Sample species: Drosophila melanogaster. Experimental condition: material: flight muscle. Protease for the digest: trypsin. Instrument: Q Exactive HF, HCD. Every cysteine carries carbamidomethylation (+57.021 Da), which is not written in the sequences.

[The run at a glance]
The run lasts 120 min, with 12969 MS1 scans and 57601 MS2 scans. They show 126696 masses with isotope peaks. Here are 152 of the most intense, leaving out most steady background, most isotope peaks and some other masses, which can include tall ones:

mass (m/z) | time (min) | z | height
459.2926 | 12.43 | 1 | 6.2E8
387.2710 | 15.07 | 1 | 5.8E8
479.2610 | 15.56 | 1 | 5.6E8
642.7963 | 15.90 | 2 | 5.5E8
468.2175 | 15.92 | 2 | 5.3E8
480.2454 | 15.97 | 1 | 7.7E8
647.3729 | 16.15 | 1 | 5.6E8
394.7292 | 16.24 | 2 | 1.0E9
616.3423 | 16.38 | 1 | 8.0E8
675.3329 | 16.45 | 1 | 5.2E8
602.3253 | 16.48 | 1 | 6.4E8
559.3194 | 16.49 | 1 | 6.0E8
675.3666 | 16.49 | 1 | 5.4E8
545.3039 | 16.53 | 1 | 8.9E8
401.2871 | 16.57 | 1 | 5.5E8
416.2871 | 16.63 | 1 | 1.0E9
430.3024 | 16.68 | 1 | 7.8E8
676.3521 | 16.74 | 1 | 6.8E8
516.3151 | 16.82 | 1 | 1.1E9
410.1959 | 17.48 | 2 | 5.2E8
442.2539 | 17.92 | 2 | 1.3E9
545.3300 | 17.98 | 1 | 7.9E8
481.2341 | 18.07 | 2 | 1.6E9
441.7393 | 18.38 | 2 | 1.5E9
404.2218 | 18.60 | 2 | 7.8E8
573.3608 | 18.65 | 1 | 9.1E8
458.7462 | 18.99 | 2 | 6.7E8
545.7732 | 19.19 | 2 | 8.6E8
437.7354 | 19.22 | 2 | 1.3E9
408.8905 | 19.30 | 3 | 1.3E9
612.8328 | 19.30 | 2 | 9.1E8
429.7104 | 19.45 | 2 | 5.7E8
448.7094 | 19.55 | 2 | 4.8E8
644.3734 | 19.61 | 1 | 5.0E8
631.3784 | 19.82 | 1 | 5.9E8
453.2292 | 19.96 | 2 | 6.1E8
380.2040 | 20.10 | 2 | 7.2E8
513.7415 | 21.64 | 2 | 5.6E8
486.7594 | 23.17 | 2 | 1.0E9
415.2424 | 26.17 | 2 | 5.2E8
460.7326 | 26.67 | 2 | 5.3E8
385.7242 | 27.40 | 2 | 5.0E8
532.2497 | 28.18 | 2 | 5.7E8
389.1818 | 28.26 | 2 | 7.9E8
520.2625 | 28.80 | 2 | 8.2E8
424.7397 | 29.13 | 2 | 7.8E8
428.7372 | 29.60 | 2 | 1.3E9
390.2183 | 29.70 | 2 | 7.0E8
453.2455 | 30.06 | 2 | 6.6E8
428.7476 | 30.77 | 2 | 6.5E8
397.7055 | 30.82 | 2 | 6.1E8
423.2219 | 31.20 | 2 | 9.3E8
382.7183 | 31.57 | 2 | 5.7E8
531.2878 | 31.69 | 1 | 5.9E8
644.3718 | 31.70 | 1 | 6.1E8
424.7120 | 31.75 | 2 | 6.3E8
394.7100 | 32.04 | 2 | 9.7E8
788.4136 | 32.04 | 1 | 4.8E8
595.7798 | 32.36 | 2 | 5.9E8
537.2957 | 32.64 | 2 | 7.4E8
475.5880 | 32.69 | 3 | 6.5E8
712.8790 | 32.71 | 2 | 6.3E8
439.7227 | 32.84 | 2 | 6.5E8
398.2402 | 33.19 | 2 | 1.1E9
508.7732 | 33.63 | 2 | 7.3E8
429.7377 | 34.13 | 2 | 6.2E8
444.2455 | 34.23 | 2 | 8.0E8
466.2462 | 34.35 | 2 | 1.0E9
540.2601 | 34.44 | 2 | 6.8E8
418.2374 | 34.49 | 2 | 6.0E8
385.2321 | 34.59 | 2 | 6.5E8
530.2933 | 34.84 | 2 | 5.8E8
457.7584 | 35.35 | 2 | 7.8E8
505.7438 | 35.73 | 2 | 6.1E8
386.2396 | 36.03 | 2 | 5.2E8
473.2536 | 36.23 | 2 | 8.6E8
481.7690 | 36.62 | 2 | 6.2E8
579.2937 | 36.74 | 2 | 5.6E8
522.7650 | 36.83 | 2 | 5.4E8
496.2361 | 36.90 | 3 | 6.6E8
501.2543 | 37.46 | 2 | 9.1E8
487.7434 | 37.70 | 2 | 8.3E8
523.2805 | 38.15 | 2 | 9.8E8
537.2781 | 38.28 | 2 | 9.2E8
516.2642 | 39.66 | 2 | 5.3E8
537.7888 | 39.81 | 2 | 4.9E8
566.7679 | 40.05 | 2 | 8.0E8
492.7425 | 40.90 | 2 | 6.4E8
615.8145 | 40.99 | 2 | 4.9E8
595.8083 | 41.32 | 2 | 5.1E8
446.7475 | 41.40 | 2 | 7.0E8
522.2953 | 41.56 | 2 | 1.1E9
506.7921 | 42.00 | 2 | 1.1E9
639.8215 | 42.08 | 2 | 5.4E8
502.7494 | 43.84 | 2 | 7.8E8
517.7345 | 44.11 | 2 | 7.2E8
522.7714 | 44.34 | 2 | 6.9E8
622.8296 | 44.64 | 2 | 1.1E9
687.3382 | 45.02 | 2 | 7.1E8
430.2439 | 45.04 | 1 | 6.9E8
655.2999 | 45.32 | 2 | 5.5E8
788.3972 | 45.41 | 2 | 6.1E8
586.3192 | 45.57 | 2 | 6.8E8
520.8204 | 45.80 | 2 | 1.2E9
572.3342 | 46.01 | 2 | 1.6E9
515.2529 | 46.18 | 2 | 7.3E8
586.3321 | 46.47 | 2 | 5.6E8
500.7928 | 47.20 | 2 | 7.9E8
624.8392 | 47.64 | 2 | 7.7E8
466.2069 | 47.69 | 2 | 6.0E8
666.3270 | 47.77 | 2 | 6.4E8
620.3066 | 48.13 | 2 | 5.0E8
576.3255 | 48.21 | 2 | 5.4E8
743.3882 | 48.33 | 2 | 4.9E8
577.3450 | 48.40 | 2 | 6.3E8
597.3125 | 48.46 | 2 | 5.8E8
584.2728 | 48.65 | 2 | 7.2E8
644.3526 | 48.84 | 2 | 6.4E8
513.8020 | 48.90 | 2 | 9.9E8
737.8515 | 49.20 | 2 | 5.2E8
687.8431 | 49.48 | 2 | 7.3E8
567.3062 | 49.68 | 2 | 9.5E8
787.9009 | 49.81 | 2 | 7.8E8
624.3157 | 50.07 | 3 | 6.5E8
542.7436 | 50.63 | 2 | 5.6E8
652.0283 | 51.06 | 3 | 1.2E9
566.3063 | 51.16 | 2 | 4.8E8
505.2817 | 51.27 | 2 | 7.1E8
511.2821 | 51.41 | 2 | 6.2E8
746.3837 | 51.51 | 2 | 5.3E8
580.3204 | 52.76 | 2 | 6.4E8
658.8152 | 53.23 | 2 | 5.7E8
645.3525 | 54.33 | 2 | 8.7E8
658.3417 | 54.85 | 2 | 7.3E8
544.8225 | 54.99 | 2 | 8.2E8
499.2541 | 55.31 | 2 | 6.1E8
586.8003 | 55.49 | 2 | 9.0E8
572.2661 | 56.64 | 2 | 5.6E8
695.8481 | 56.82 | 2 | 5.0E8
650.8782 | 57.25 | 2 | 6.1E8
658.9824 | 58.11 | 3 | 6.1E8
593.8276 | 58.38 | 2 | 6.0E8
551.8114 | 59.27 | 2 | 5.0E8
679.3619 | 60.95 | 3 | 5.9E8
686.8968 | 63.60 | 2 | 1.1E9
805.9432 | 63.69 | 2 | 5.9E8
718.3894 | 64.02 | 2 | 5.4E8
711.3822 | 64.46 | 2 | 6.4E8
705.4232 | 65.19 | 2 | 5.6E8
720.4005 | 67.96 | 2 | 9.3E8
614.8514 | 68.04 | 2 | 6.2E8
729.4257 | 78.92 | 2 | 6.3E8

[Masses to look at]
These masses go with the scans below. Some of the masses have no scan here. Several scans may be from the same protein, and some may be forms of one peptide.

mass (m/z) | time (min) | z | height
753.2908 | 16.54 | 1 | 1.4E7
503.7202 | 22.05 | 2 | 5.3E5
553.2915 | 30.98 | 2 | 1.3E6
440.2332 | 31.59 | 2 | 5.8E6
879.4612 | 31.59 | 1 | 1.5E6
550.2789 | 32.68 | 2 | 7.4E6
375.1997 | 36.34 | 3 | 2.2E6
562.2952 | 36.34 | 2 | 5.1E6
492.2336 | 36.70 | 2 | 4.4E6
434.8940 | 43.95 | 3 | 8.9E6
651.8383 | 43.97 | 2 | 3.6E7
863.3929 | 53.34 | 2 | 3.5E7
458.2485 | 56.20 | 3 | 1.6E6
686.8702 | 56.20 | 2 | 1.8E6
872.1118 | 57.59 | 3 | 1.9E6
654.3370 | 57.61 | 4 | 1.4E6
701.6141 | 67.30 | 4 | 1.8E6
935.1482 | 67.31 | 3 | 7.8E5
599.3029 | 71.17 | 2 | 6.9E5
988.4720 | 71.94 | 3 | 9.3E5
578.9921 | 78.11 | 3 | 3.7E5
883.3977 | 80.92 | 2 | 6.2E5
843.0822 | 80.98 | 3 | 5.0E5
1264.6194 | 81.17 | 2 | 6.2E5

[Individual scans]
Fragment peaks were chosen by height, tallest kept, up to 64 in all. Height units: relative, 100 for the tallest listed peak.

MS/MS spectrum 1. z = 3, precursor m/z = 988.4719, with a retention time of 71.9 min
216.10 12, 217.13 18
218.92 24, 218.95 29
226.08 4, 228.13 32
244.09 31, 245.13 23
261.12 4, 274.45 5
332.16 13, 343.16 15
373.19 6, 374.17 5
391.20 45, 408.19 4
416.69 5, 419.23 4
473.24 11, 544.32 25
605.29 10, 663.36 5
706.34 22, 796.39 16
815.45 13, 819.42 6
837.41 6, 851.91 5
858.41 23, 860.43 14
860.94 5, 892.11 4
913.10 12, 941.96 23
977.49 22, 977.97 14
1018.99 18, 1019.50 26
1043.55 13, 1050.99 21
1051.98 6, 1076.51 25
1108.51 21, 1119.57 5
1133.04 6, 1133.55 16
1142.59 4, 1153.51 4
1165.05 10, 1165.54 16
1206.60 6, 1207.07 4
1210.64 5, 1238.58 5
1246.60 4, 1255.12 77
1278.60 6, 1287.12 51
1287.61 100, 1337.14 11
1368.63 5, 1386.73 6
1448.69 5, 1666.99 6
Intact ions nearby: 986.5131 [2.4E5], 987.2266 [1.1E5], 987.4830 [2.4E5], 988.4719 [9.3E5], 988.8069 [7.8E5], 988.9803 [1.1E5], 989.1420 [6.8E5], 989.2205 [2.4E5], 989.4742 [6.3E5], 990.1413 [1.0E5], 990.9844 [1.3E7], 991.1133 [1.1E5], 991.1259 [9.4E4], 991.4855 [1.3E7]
Candidates:
  NLYPFIDM[Oxidation]AYQGFATGDIDRDAQAVR | 99%
Protein: Aspartate aminotransferase (Got2-RA, H5V866)
Ions assigned: {"228.13": "b2", "373.19": "b3-H2O", "374.17": "b3-NH3", "391.20": "b3", "408.19": "int. YPF", "473.24": "int. PFID", "544.32": "y5", "796.39": "y15 2+", "815.45": "y7", "851.91": "y16-NH3 2+", "858.41": "y23 3+", "860.43": "y16 2+", "941.96": "y17 2+", "977.49": "y18 2+", "1018.99": "y19-CH4SO 2+", "1019.50": "y19-CH4SO 2+ isotope", "1043.55": "y9", "1050.99": "y19 2+", "1076.51": "y20-CH4SO 2+", "1108.51": "y20 2+", "1133.04": "y21-CH4SO 2+", "1133.55": "y21-CH4SO 2+ isotope", "1165.05": "y21 2+", "1165.54": "y21 2+ isotope", "1238.58": "y22 2+", "1255.12": "y23-CH4SO 2+", "1278.60": "y23-NH3 2+", "1287.12": "y23 2+", "1287.61": "y23 2+ isotope", "1368.63": "y24 2+"}

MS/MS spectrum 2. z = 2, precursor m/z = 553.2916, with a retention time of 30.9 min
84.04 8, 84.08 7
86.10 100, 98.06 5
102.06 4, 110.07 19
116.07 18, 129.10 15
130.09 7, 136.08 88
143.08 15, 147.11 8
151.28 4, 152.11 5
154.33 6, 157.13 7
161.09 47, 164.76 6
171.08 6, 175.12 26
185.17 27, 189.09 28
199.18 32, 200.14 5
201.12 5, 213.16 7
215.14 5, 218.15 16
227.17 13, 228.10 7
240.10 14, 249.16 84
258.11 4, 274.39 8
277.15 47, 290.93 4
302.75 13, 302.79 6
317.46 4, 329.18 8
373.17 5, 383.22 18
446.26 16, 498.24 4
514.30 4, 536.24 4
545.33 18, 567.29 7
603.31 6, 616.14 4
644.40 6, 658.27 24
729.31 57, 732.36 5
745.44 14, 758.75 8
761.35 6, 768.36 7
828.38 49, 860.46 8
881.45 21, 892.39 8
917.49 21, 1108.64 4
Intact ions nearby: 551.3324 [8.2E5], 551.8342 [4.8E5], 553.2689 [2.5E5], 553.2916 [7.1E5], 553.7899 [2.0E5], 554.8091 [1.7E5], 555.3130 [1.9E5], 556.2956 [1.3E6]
Candidates:
  TSGDTVVVEAK | 99%
Protein: CG7409 (Dmel\CG7409, Q9VSA9)
Ions assigned: {"84.04": "imm E-H2O", "84.08": "imm K-NH3", "102.06": "imm E", "129.10": "y1-H2O", "130.09": "y1-NH3", "147.11": "y1", "161.09": "a2", "171.08": "b2-H2O", "189.09": "b2", "200.14": "y2-H2O", "201.12": "y2-NH3", "218.15": "y2", "228.10": "b3-H2O", "329.18": "y3-H2O", "373.17": "int. GDTV", "446.26": "y4", "545.33": "y5", "644.40": "y6", "745.44": "y7", "860.46": "y8", "917.49": "y9"}

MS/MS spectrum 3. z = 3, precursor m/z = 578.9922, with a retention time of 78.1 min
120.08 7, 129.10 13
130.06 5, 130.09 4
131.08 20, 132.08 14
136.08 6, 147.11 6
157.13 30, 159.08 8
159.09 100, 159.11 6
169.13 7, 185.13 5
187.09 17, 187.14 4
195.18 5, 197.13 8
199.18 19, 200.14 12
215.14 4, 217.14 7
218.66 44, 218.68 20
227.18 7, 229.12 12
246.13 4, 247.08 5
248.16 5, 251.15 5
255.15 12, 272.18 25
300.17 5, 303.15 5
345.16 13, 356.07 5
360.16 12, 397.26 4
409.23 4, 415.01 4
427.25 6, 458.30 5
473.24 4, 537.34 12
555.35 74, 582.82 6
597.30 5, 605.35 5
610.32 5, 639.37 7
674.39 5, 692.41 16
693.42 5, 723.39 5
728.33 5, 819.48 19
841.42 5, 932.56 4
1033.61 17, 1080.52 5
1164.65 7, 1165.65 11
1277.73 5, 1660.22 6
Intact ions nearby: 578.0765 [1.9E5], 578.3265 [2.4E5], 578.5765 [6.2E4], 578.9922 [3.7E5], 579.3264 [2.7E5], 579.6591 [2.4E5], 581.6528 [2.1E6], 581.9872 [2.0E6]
Candidates:
  SAWILMDLIHPPLTK | 99%
Protein: Glutathione synthetase (Gss2, Q86B44)
Ions assigned: {"129.10": "y1-H2O", "130.09": "y1-NH3", "131.08": "a2", "147.11": "y1", "159.08": "b2", "159.09": "imm W", "187.14": "int. LT-CO", "197.13": "int. LT-H2O", "199.18": "int. IL-CO", "215.14": "int. LT", "227.18": "int. IL", "229.12": "int. DL", "247.08": "int. MD", "248.16": "y2", "251.15": "int. IH", "272.18": "int. WI-CO", "300.17": "int. WI", "345.16": "b3", "360.16": "int. LMD", "458.30": "y4", "473.24": "int. ILMD", "537.34": "y5-H2O", "555.35": "y5", "582.82": "y10 2+", "639.37": "y11 2+", "674.39": "y6-H2O", "692.41": "y6", "1033.61": "y9", "1164.65": "y10", "1277.73": "y11"}

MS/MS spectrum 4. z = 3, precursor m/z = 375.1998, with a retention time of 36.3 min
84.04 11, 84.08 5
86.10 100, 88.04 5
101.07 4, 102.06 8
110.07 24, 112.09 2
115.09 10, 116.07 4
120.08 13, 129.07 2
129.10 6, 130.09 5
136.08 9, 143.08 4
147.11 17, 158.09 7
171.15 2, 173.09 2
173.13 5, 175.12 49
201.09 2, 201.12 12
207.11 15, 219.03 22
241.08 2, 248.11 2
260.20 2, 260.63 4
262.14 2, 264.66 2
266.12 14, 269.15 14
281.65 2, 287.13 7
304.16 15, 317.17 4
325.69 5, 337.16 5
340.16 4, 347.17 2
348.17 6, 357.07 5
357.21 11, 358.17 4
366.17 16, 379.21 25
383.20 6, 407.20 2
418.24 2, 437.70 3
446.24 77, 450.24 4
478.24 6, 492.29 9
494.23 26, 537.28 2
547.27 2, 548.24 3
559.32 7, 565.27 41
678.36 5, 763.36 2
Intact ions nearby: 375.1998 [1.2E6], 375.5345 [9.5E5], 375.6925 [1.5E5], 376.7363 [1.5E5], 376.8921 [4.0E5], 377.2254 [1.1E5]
Candidates:
  DIHQALAAER | 99%
Protein: Dynamin (shi, P27619)
Ions assigned: {"84.04": "imm E-H2O", "86.10": "imm L/I", "88.04": "a1", "101.07": "imm Q", "102.06": "imm E", "110.07": "imm H", "112.09": "imm R-NH3", "115.09": "int. AA-CO", "143.08": "int. AA", "158.09": "y1-NH3", "173.09": "int. AE-CO", "175.12": "y1", "201.09": "int. AE", "201.12": "a2", "266.12": "int. HQ", "287.13": "y2-NH3", "304.16": "y2", "337.16": "int. HQA", "348.17": "b3-H2O", "358.17": "y3-NH3", "366.17": "b3", "379.21": "int. IHQ", "446.24": "y4", "450.24": "int. IHQA", "494.23": "b4", "537.28": "a5", "547.27": "b5-H2O", "548.24": "b5-NH3", "559.32": "y5", "565.27": "b5", "678.36": "b6"}

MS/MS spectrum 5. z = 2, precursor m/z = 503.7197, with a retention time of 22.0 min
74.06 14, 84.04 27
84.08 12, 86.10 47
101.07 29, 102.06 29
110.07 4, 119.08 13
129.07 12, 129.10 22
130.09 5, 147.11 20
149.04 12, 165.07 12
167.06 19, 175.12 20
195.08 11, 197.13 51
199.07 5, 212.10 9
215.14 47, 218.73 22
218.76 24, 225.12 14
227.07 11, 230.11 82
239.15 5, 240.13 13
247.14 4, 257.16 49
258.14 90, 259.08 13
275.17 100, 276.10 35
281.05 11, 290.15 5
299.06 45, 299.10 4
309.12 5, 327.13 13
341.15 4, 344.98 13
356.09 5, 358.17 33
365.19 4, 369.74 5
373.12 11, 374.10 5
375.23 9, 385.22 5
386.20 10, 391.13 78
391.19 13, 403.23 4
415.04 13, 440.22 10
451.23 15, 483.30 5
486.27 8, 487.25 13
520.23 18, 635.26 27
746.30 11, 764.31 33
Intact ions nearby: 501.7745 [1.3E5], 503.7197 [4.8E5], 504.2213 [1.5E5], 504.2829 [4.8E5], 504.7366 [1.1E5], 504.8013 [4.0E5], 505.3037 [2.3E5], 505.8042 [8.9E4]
Candidates:
  EIEDETDR | 99%
Protein: Dynamin (shi, P27619)
Ions assigned: {"74.06": "imm T", "84.04": "imm E-H2O", "86.10": "imm L/I", "102.06": "a1", "175.12": "y1", "215.14": "a2", "225.12": "b2-H2O", "290.15": "y2", "391.19": "y3", "520.23": "y4", "635.26": "y5", "746.30": "y6-H2O", "764.31": "y6"}

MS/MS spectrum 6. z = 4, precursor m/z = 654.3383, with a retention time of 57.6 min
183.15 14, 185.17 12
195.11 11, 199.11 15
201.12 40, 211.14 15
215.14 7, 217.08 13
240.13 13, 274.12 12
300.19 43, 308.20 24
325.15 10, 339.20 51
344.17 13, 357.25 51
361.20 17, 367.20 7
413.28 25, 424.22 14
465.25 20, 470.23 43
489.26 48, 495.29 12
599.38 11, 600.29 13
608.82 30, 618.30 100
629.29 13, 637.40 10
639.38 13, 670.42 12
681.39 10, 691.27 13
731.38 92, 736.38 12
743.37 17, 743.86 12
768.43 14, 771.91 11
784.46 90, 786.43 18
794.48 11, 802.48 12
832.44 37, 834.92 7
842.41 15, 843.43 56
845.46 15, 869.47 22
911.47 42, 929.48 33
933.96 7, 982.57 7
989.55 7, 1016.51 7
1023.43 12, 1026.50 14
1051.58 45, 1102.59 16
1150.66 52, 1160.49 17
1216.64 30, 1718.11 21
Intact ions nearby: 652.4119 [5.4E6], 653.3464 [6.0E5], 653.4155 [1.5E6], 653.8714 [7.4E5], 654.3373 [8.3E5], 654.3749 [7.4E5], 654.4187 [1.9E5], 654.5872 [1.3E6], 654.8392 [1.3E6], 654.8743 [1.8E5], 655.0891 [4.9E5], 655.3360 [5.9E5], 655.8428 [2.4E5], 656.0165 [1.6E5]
Candidates:
  SIVLLHACAHNPTGVDPTLEQWR | 99%
Protein: Aspartate aminotransferase (Got2-RA, H5V866)
Ions assigned: {"199.11": "int. PT", "201.12": "b2", "215.14": "int. TL", "300.19": "b3", "344.17": "y2-NH3", "361.20": "y2", "413.28": "b4", "465.25": "y7 2+", "470.23": "int. PTGVD", "489.26": "y3", "600.29": "y4-H2O", "608.82": "b11 2+", "618.30": "y4", "731.38": "y5", "736.38": "b14 2+", "832.44": "y6", "834.92": "b16-NH3 2+", "843.43": "b16 2+", "911.47": "y7-H2O", "929.48": "y7", "933.96": "b18-NH3 2+", "1026.50": "y8-H2O", "1102.59": "b10", "1216.64": "b11"}

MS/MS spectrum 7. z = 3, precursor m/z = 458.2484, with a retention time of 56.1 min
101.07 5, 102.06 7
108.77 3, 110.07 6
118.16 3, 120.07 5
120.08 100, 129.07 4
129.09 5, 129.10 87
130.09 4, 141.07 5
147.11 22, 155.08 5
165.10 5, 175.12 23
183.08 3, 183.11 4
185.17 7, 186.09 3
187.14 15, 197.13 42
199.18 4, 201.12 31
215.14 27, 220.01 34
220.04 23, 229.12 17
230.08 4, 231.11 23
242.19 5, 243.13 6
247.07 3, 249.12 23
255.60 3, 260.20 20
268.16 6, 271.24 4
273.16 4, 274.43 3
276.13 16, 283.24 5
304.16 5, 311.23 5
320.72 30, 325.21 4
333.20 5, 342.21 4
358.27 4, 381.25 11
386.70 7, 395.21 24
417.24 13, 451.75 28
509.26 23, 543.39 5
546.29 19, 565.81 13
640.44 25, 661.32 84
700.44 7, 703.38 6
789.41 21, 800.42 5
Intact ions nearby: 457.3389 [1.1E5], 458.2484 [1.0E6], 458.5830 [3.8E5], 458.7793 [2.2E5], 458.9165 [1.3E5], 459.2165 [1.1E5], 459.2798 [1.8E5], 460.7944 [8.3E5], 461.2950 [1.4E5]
Candidates:
  ELLDLKDELER | 99%
Protein: Mitochondrial ribosomal protein L48, isoform A (mRpL48, Q9VQ35)
Ions assigned: {"102.06": "a1", "175.12": "y1", "215.14": "a2", "243.13": "b2", "304.16": "y2", "386.70": "y6-NH3 2+", "395.21": "y6 2+", "417.24": "y3", "451.75": "y7 2+", "509.26": "y8 2+", "546.29": "y4", "565.81": "y9 2+", "661.32": "y5", "789.41": "y6"}

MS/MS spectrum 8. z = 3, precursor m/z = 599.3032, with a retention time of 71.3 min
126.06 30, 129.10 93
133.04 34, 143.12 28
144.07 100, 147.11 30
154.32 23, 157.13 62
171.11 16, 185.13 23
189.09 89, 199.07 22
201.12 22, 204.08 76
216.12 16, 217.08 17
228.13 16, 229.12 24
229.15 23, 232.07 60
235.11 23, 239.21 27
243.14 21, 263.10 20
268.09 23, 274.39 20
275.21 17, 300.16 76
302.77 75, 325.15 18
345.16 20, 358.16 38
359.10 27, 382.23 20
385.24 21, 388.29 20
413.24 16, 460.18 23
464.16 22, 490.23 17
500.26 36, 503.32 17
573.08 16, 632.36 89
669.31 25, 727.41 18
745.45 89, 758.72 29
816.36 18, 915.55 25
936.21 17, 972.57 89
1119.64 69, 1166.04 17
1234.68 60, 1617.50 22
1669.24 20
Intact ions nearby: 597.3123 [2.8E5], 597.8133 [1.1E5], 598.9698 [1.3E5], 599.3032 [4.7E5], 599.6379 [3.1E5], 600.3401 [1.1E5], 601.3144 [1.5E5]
Candidates:
  DTCALDFGGLIEDLKK via the M+1 peak | 99%
Protein: Aspartate aminotransferase (Got2-RA, H5V866)
Ions assigned: {"129.10": "y1-H2O", "133.04": "imm C(cam)", "147.11": "y1", "189.09": "a2", "199.07": "b2-H2O", "217.08": "b2", "228.13": "int. GGL", "275.21": "y2", "300.16": "int. ALD", "345.16": "int. CAL", "358.16": "int. IED", "359.10": "b3-H2O", "388.29": "y3", "413.24": "int. GLIE", "503.32": "y4", "632.36": "y5", "745.45": "y6", "915.55": "y8", "972.57": "y9", "1119.64": "y10", "1234.68": "y11"}

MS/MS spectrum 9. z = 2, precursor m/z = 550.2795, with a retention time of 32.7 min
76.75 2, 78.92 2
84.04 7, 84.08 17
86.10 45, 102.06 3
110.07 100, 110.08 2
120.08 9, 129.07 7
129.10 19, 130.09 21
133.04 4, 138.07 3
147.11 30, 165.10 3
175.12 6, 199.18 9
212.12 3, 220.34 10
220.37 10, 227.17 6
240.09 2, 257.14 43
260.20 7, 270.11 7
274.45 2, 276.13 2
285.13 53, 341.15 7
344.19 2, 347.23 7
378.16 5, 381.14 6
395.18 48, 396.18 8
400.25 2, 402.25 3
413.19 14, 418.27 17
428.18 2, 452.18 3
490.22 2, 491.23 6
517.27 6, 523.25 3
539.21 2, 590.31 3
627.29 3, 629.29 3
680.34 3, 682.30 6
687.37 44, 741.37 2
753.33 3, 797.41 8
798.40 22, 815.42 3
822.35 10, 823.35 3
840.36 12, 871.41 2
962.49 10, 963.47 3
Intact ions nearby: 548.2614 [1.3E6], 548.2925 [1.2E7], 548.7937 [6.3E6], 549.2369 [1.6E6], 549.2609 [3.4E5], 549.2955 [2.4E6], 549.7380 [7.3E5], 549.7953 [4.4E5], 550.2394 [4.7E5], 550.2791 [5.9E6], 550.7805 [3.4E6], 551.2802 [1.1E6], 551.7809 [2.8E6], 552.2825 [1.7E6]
Candidates:
  HFQPGDASIK | 99%
Protein: Dynamin (shi, P27619)
Ions assigned: {"84.04": "imm Q-NH3", "84.08": "imm K-NH3", "86.10": "imm L/I", "110.07": "imm H", "120.08": "imm F", "129.10": "y1-H2O", "130.09": "y1-NH3", "147.11": "y1", "257.14": "a2", "260.20": "y2", "270.11": "int. PGD", "276.13": "int. FQ", "285.13": "b2", "341.15": "int. PGDA", "344.19": "y7 2+", "347.23": "y3", "395.18": "b3-H2O", "400.25": "y4-H2O", "413.19": "b3", "418.27": "y4", "428.18": "int. PGDAS", "590.31": "y6", "682.30": "b6", "687.37": "y7", "753.33": "b7", "797.41": "y8-H2O", "798.40": "y8-NH3", "815.42": "y8", "822.35": "b8-H2O", "840.36": "b8", "962.49": "y9"}

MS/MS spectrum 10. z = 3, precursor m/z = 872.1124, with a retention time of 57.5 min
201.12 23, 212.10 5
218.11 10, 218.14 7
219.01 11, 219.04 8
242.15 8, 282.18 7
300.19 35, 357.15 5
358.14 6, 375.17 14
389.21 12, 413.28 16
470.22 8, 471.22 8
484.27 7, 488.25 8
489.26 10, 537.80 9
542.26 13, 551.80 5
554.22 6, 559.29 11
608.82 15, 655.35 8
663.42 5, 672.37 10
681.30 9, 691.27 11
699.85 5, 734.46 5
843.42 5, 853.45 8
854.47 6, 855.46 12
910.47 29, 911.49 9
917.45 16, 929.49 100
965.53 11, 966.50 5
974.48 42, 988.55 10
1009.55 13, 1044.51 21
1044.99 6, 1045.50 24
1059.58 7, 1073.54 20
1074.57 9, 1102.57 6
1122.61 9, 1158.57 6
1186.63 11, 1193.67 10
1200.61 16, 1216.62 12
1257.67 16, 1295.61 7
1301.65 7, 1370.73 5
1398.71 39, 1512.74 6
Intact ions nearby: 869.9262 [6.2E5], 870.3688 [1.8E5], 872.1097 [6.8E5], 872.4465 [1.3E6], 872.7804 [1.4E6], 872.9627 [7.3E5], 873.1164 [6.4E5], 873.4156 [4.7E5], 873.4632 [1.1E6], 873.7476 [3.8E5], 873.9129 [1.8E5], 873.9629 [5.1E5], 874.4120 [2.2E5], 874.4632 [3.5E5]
Same neutral mass as scan 6, at another charge and at about the same time. Shared peaks include scan 6's b2, b3, b4, b11, b11 2+, b16 2+, y3 and y7.
Candidates:
  SIVLLHACAHNPTGVDPTLEQWR | 99%
Protein: Aspartate aminotransferase (Got2-RA, H5V866)
Ions assigned: {"201.12": "b2", "212.10": "int. NP", "282.18": "b3-H2O", "300.19": "b3", "413.28": "b4", "489.26": "y3", "551.80": "b10 2+", "608.82": "b11 2+", "663.42": "b6", "699.85": "y12 2+", "734.46": "b7", "843.42": "b16 2+", "929.49": "y7", "965.53": "b9", "1044.51": "y8", "1044.99": "y18 2+", "1200.61": "y10", "1216.62": "b11", "1301.65": "y11", "1398.71": "y12", "1512.74": "y13"}

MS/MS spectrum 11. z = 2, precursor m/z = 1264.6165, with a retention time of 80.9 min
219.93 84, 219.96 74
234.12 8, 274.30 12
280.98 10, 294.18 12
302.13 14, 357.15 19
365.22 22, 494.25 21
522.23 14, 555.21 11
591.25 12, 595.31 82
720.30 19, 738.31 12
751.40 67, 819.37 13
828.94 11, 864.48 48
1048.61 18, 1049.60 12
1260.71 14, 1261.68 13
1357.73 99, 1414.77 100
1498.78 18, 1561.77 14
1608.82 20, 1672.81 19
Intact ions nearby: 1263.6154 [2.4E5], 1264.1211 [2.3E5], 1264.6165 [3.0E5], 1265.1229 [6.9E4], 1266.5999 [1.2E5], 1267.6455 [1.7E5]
Candidates:
  STWFSEVQM[Oxidation]GPPDAILGVTEAFK via the M+2 peak | 98%
Protein: Aspartate aminotransferase (Got2-RA, H5V866)
Ions assigned: {"294.18": "y2", "302.13": "int. TEA", "357.15": "b3-H2O", "365.22": "y3", "494.25": "y4", "522.23": "b4", "591.25": "b5-H2O", "595.31": "y5", "720.30": "b6-H2O", "738.31": "b6", "751.40": "y7", "819.37": "b7-H2O", "864.48": "y8", "1048.61": "y10", "1357.73": "y13", "1414.77": "y14", "1561.77": "y15", "1672.81": "y16-NH3"}

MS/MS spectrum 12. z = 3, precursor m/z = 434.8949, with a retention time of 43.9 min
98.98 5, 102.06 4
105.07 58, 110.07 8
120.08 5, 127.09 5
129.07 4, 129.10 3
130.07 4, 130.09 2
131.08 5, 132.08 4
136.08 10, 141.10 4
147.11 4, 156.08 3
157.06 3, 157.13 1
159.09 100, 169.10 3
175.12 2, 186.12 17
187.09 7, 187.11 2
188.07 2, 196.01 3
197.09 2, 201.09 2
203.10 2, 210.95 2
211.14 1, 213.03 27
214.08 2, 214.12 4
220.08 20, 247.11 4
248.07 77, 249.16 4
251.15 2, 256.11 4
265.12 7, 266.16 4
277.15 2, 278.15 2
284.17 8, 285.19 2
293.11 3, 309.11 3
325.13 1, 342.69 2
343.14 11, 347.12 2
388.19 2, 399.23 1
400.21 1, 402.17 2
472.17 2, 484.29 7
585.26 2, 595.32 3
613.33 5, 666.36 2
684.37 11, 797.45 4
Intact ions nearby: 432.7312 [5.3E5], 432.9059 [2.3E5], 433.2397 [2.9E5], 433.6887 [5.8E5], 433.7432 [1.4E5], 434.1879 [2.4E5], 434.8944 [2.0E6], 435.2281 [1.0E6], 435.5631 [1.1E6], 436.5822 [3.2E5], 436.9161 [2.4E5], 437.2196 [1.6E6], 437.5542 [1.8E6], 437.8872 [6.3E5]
Candidates:
  NVEYLAESIHK | 99%
Protein: Aspartate aminotransferase (Got2-RA, H5V866)
Ions assigned: {"102.06": "imm E", "110.07": "imm H", "129.10": "y1-H2O", "130.09": "y1-NH3", "136.08": "imm Y", "147.11": "y1", "186.12": "a2", "197.09": "b2-NH3", "214.12": "b2", "266.16": "y2-H2O", "284.17": "y2", "342.69": "y6 2+", "399.23": "y7 2+", "484.29": "y4", "595.32": "y5-H2O", "613.33": "y5", "666.36": "y6-H2O", "684.37": "y6", "797.45": "y7"}

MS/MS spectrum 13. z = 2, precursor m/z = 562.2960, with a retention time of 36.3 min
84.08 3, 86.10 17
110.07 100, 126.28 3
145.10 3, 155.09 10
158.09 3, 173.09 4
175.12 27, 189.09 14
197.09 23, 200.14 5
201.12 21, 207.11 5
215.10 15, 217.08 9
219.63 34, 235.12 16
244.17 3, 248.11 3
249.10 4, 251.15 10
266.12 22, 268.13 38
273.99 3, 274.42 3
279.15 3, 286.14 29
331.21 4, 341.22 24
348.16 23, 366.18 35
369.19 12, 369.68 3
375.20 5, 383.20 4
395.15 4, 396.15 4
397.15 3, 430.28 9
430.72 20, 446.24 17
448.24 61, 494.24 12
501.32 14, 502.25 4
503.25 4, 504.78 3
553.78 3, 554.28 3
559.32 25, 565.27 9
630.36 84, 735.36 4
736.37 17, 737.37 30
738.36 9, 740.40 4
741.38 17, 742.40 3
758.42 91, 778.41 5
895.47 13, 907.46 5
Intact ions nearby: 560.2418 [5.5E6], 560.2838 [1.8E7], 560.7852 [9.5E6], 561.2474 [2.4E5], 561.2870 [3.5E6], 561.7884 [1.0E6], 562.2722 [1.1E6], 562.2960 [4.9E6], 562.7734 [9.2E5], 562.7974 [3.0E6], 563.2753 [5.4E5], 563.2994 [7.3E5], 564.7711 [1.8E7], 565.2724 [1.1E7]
The same neutral mass as scan 4, in a different charge state and at about the same time. Shared peaks include that scan's b3, b4, b5, y1, y4 and y5.
Candidates:
  DIHQALAAER | 99%
Protein: Dynamin (shi, P27619)
Ions assigned: {"86.10": "imm L/I", "110.07": "imm H", "158.09": "y1-NH3", "175.12": "y1", "201.12": "a2", "251.15": "int. IH", "266.12": "int. HQ", "348.16": "b3-H2O", "366.18": "b3", "375.20": "y3", "446.24": "y4", "448.24": "y8 2+", "494.24": "b4", "504.78": "y9 2+", "553.78": "precursor-NH3 2+", "554.28": "precursor-NH3 2+ isotope", "559.32": "y5", "565.27": "b5", "630.36": "y6", "740.40": "y7-H2O", "741.38": "y7-NH3", "758.42": "y7", "895.47": "y8"}

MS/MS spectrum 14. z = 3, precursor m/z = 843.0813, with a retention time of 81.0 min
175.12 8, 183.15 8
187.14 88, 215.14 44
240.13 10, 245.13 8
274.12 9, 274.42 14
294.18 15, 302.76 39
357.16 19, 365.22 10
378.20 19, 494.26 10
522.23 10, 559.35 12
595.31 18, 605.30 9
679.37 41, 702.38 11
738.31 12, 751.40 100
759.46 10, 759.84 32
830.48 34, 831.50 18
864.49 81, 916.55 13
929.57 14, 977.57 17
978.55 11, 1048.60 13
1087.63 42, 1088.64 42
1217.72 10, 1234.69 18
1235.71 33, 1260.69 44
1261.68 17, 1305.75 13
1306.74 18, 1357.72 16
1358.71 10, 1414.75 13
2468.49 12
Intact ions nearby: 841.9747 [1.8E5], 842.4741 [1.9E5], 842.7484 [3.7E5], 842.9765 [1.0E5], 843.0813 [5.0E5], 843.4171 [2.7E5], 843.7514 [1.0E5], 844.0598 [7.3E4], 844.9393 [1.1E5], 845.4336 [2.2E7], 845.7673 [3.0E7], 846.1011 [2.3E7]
Candidates:
  STWFSEVQM[Oxidation]GPPDAILGVTEAFK via the M+1 peak | 98%
Protein: Aspartate aminotransferase (Got2-RA, H5V866)
Ions assigned: {"294.18": "y2", "357.16": "b3-H2O", "365.22": "y3", "494.26": "y4", "522.23": "b4", "595.31": "y5", "679.37": "y13 2+", "738.31": "b6", "751.40": "y7", "864.49": "y8", "977.57": "y9", "1048.60": "y10", "1260.69": "y12", "1357.72": "y13", "1414.75": "y14"}

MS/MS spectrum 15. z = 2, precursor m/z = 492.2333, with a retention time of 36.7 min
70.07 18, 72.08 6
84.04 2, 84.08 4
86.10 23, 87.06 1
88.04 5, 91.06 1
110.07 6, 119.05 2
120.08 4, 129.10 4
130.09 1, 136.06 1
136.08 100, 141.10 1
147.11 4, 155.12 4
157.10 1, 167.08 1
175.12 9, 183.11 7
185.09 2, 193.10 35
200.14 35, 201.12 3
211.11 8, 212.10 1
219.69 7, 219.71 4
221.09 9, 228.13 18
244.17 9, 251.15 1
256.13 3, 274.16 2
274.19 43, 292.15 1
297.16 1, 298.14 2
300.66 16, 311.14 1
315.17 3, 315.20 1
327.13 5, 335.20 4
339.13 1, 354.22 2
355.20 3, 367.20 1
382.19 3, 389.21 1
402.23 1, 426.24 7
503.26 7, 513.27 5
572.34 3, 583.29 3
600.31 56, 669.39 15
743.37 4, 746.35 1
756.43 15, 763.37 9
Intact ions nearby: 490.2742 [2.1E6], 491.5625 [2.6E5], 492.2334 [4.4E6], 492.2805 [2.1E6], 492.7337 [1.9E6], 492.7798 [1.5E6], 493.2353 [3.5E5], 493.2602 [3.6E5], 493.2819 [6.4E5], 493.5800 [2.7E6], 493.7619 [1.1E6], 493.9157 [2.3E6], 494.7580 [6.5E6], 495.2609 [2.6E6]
Candidates:
  GYYPNDVR | 99%
Protein: CG7409 (Dmel\CG7409, Q9VSA9)
Ions assigned: {"70.07": "imm P", "72.08": "imm V", "87.06": "imm N", "88.04": "imm D", "136.08": "imm Y", "175.12": "y1", "193.10": "a2", "212.10": "int. PN", "221.09": "b2", "274.19": "y2", "292.15": "y5-NH3 2+", "300.66": "y5 2+", "327.13": "int. PND", "382.19": "y6 2+", "389.21": "y3", "503.26": "y4", "583.29": "y5-NH3", "600.31": "y5", "746.35": "y6-NH3", "763.37": "y6"}
Looks chimeric with: NLSPSLQPK (2+), giving y1 147.11, b2 228.13, y2 244.17, b3 315.17, y5 572.34, y6 669.39, y7 756.43

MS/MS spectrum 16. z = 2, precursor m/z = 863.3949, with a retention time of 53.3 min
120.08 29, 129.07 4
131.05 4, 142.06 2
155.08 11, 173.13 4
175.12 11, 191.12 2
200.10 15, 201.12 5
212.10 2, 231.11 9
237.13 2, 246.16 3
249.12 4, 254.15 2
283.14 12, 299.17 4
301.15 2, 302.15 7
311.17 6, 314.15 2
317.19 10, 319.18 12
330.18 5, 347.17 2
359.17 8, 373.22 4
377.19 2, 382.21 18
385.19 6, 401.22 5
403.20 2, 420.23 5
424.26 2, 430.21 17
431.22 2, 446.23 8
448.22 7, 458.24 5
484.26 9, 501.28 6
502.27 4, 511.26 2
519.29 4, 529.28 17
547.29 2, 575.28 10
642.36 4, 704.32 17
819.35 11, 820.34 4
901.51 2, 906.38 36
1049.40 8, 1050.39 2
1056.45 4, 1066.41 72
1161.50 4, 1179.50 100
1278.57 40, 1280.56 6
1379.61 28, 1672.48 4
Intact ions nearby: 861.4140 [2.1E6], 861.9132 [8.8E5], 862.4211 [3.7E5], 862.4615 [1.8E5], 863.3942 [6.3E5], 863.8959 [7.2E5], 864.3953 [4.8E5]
Candidates:
  AGAFTVLCSDEEEAAR | 99%
Protein: Aspartate aminotransferase (Got2-RA, H5V866)
Ions assigned: {"120.08": "imm F", "129.07": "b2", "173.13": "int. TV-CO", "175.12": "y1", "200.10": "b3", "201.12": "int. TV", "231.11": "int. FT-H2O", "246.16": "y2", "249.12": "int. FT", "317.19": "y3", "319.18": "a4", "347.17": "b4", "420.23": "a5", "430.21": "b5-H2O", "446.23": "y4", "448.22": "b5", "519.29": "a6", "529.28": "b6-H2O", "547.29": "b6", "575.28": "y5", "642.36": "b7-H2O", "704.32": "y6", "819.35": "y7", "906.38": "y8", "1066.41": "y9", "1179.50": "y10", "1278.57": "y11", "1379.61": "y12"}

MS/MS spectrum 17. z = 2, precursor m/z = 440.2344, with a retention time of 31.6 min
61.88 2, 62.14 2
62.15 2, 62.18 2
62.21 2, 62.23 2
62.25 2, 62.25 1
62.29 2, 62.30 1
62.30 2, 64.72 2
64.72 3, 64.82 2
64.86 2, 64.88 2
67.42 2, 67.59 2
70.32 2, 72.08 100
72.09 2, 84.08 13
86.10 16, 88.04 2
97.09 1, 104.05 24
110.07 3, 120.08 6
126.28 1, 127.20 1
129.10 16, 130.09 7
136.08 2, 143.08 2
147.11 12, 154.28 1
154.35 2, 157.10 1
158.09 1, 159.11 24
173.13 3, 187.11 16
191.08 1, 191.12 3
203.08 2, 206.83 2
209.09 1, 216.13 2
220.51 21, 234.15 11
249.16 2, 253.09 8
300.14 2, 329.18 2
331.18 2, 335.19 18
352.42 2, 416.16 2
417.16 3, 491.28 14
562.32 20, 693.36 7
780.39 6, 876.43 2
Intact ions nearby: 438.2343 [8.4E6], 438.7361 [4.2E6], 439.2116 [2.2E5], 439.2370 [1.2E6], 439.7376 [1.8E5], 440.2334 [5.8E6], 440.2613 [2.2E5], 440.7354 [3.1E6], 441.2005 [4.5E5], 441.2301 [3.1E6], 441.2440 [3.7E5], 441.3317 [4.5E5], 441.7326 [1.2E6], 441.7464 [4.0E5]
Candidates:
  VSMAGVTSK | 99%
Protein: Aspartate aminotransferase (Got2-RA, H5V866)
Ions assigned: {"72.08": "imm V", "84.08": "imm K-NH3", "104.05": "imm M", "129.10": "y1-H2O", "130.09": "y1-NH3", "147.11": "y1", "157.10": "int. GV", "159.11": "a2", "187.11": "b2", "203.08": "int. MA", "216.13": "y2-H2O", "234.15": "y2", "300.14": "b3-H2O", "329.18": "int. AGVT", "335.19": "y3", "491.28": "y5", "562.32": "y6", "693.36": "y7", "780.39": "y8"}

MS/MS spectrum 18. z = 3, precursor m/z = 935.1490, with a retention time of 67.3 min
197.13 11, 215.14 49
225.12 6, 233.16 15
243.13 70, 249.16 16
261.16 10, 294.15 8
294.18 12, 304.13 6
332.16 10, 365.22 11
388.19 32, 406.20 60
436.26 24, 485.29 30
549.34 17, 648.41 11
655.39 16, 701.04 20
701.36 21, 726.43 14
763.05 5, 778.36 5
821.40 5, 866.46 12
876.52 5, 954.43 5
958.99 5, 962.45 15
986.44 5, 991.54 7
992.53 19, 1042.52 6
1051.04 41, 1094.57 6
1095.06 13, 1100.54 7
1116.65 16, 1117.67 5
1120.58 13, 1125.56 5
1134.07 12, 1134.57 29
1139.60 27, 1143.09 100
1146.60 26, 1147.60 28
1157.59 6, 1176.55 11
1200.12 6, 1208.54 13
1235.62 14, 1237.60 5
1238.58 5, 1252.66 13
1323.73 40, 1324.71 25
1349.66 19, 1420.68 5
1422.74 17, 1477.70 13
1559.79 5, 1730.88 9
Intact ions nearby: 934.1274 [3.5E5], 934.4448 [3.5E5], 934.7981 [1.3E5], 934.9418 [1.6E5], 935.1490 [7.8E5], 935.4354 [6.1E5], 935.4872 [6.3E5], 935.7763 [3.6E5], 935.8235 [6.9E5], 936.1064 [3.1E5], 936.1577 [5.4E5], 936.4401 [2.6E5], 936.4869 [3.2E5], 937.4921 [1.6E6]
Candidates:
  EIYIPSPSWGNHVAIFEHAGLPVNR | 99%
Protein: Aspartate aminotransferase (Got2-RA, H5V866)
Ions assigned: {"197.13": "int. PV", "215.14": "a2", "225.12": "b2-H2O", "233.16": "int. IF-CO", "243.13": "b2", "261.16": "int. IF", "388.19": "b3-H2O", "406.20": "b3", "485.29": "y4", "655.39": "y6", "726.43": "y7", "958.99": "y17 2+", "962.45": "b17-NH3 2+", "992.53": "y9", "1042.52": "y19-NH3 2+", "1051.04": "y19 2+", "1094.57": "y20 2+", "1134.07": "y21-H2O 2+", "1134.57": "y21-NH3 2+", "1139.60": "y10", "1143.09": "y21 2+", "1200.12": "b22-NH3 2+", "1252.66": "y11", "1323.73": "y12", "1730.88": "y16"}
Looks chimeric with: MATSGANDEDEVVIAAFK (2+), giving y2 294.18, b3 304.13, y3 365.22, y4 436.26, y5 549.34, y6 648.41, y8 876.52, y10 1120.58, y11 1235.62, y12 1349.66

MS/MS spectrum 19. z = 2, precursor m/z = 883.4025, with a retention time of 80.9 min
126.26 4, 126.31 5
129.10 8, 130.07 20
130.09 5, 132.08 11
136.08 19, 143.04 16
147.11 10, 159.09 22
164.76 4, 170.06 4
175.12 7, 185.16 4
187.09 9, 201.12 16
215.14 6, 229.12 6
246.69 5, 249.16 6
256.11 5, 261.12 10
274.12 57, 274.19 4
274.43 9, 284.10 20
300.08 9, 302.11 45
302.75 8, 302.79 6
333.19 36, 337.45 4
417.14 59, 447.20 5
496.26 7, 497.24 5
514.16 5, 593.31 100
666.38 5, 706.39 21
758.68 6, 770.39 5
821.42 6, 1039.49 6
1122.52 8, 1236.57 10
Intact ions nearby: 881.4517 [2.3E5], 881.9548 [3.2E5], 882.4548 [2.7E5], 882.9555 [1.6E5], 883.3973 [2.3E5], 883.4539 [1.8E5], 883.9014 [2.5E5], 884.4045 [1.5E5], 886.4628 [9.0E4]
Candidates:
  DWDLNDWDLPYWK | 90%
Protein: CG7409 (Dmel\CG7409, Q9VSA9)
Ions assigned: {"129.10": "y1-H2O", "130.09": "y1-NH3", "136.08": "imm Y", "147.11": "y1", "159.09": "imm W", "201.12": "int. DL-CO", "229.12": "int. DL", "261.12": "int. PY", "274.12": "a2", "284.10": "b2-H2O", "302.11": "b2", "333.19": "y2", "417.14": "b3", "447.20": "int. PYW", "496.26": "y3", "593.31": "y4", "706.39": "y5", "821.42": "y6", "1122.52": "y8", "1236.57": "y9"}

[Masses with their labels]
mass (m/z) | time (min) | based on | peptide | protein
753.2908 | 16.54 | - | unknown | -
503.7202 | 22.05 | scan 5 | EIEDETDR | shi
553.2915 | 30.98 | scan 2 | TSGDTVVVEAK | CG7409 (Q9VSA9)
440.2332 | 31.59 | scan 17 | VSMAGVTSK | Got2-RA
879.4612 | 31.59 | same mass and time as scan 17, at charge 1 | VSMAGVTSK | Got2-RA
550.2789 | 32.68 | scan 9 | HFQPGDASIK | shi
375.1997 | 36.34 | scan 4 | DIHQALAAER | shi
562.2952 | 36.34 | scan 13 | DIHQALAAER | shi
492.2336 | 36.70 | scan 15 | GYYPNDVR | CG7409 (Q9VSA9)
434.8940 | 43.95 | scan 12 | NVEYLAESIHK | Got2-RA
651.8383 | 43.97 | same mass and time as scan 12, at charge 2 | NVEYLAESIHK | Got2-RA
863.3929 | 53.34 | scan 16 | AGAFTVLCSDEEEAAR | Got2-RA
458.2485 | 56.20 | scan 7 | ELLDLKDELER | mRpL48
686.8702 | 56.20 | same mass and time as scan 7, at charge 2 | ELLDLKDELER | mRpL48
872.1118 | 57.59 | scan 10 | SIVLLHACAHNPTGVDPTLEQWR | Got2-RA
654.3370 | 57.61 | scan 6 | SIVLLHACAHNPTGVDPTLEQWR | Got2-RA
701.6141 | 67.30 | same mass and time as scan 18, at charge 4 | EIYIPSPSWGNHVAIFEHAGLPVNR | Got2-RA
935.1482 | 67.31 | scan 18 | EIYIPSPSWGNHVAIFEHAGLPVNR | Got2-RA
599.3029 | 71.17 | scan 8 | DTCALDFGGLIEDLKK via the M+1 peak | Got2-RA
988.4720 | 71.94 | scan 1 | NLYPFIDM[Oxidation]AYQGFATGDIDRDAQAVR | Got2-RA
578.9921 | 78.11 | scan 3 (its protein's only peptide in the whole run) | SAWILMDLIHPPLTK | Gss2 (rests on one peptide)
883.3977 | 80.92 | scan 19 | DWDLNDWDLPYWK | CG7409 (Q9VSA9)
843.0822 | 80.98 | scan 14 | STWFSEVQM[Oxidation]GPPDAILGVTEAFK via the M+1 peak | Got2-RA
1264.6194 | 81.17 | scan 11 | STWFSEVQM[Oxidation]GPPDAILGVTEAFK via the M+2 peak | Got2-RA

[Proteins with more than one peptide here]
- Scans 1, 6, 8, 10, 11, 12, 14, 16, 17 and 18: 8 peptides of Aspartate aminotransferase (Got2-RA, H5V866). These scans cover residues 32-54, 156-180, 187-202, 207-229, 239-264, 290-305 and 410-429 of its 432 residues.
- Scans 2, 15 and 19: 3 peptides of CG7409 (Dmel\CG7409, Q9VSA9). These scans cover residues 24-36, 76-86 and 110-117 of its 154 residues.
- Scans 4, 5, 9 and 13: 3 peptides of Dynamin (shi, P27619). These scans cover residues 95-102, 242-251 and 311-320 of its 877 residues.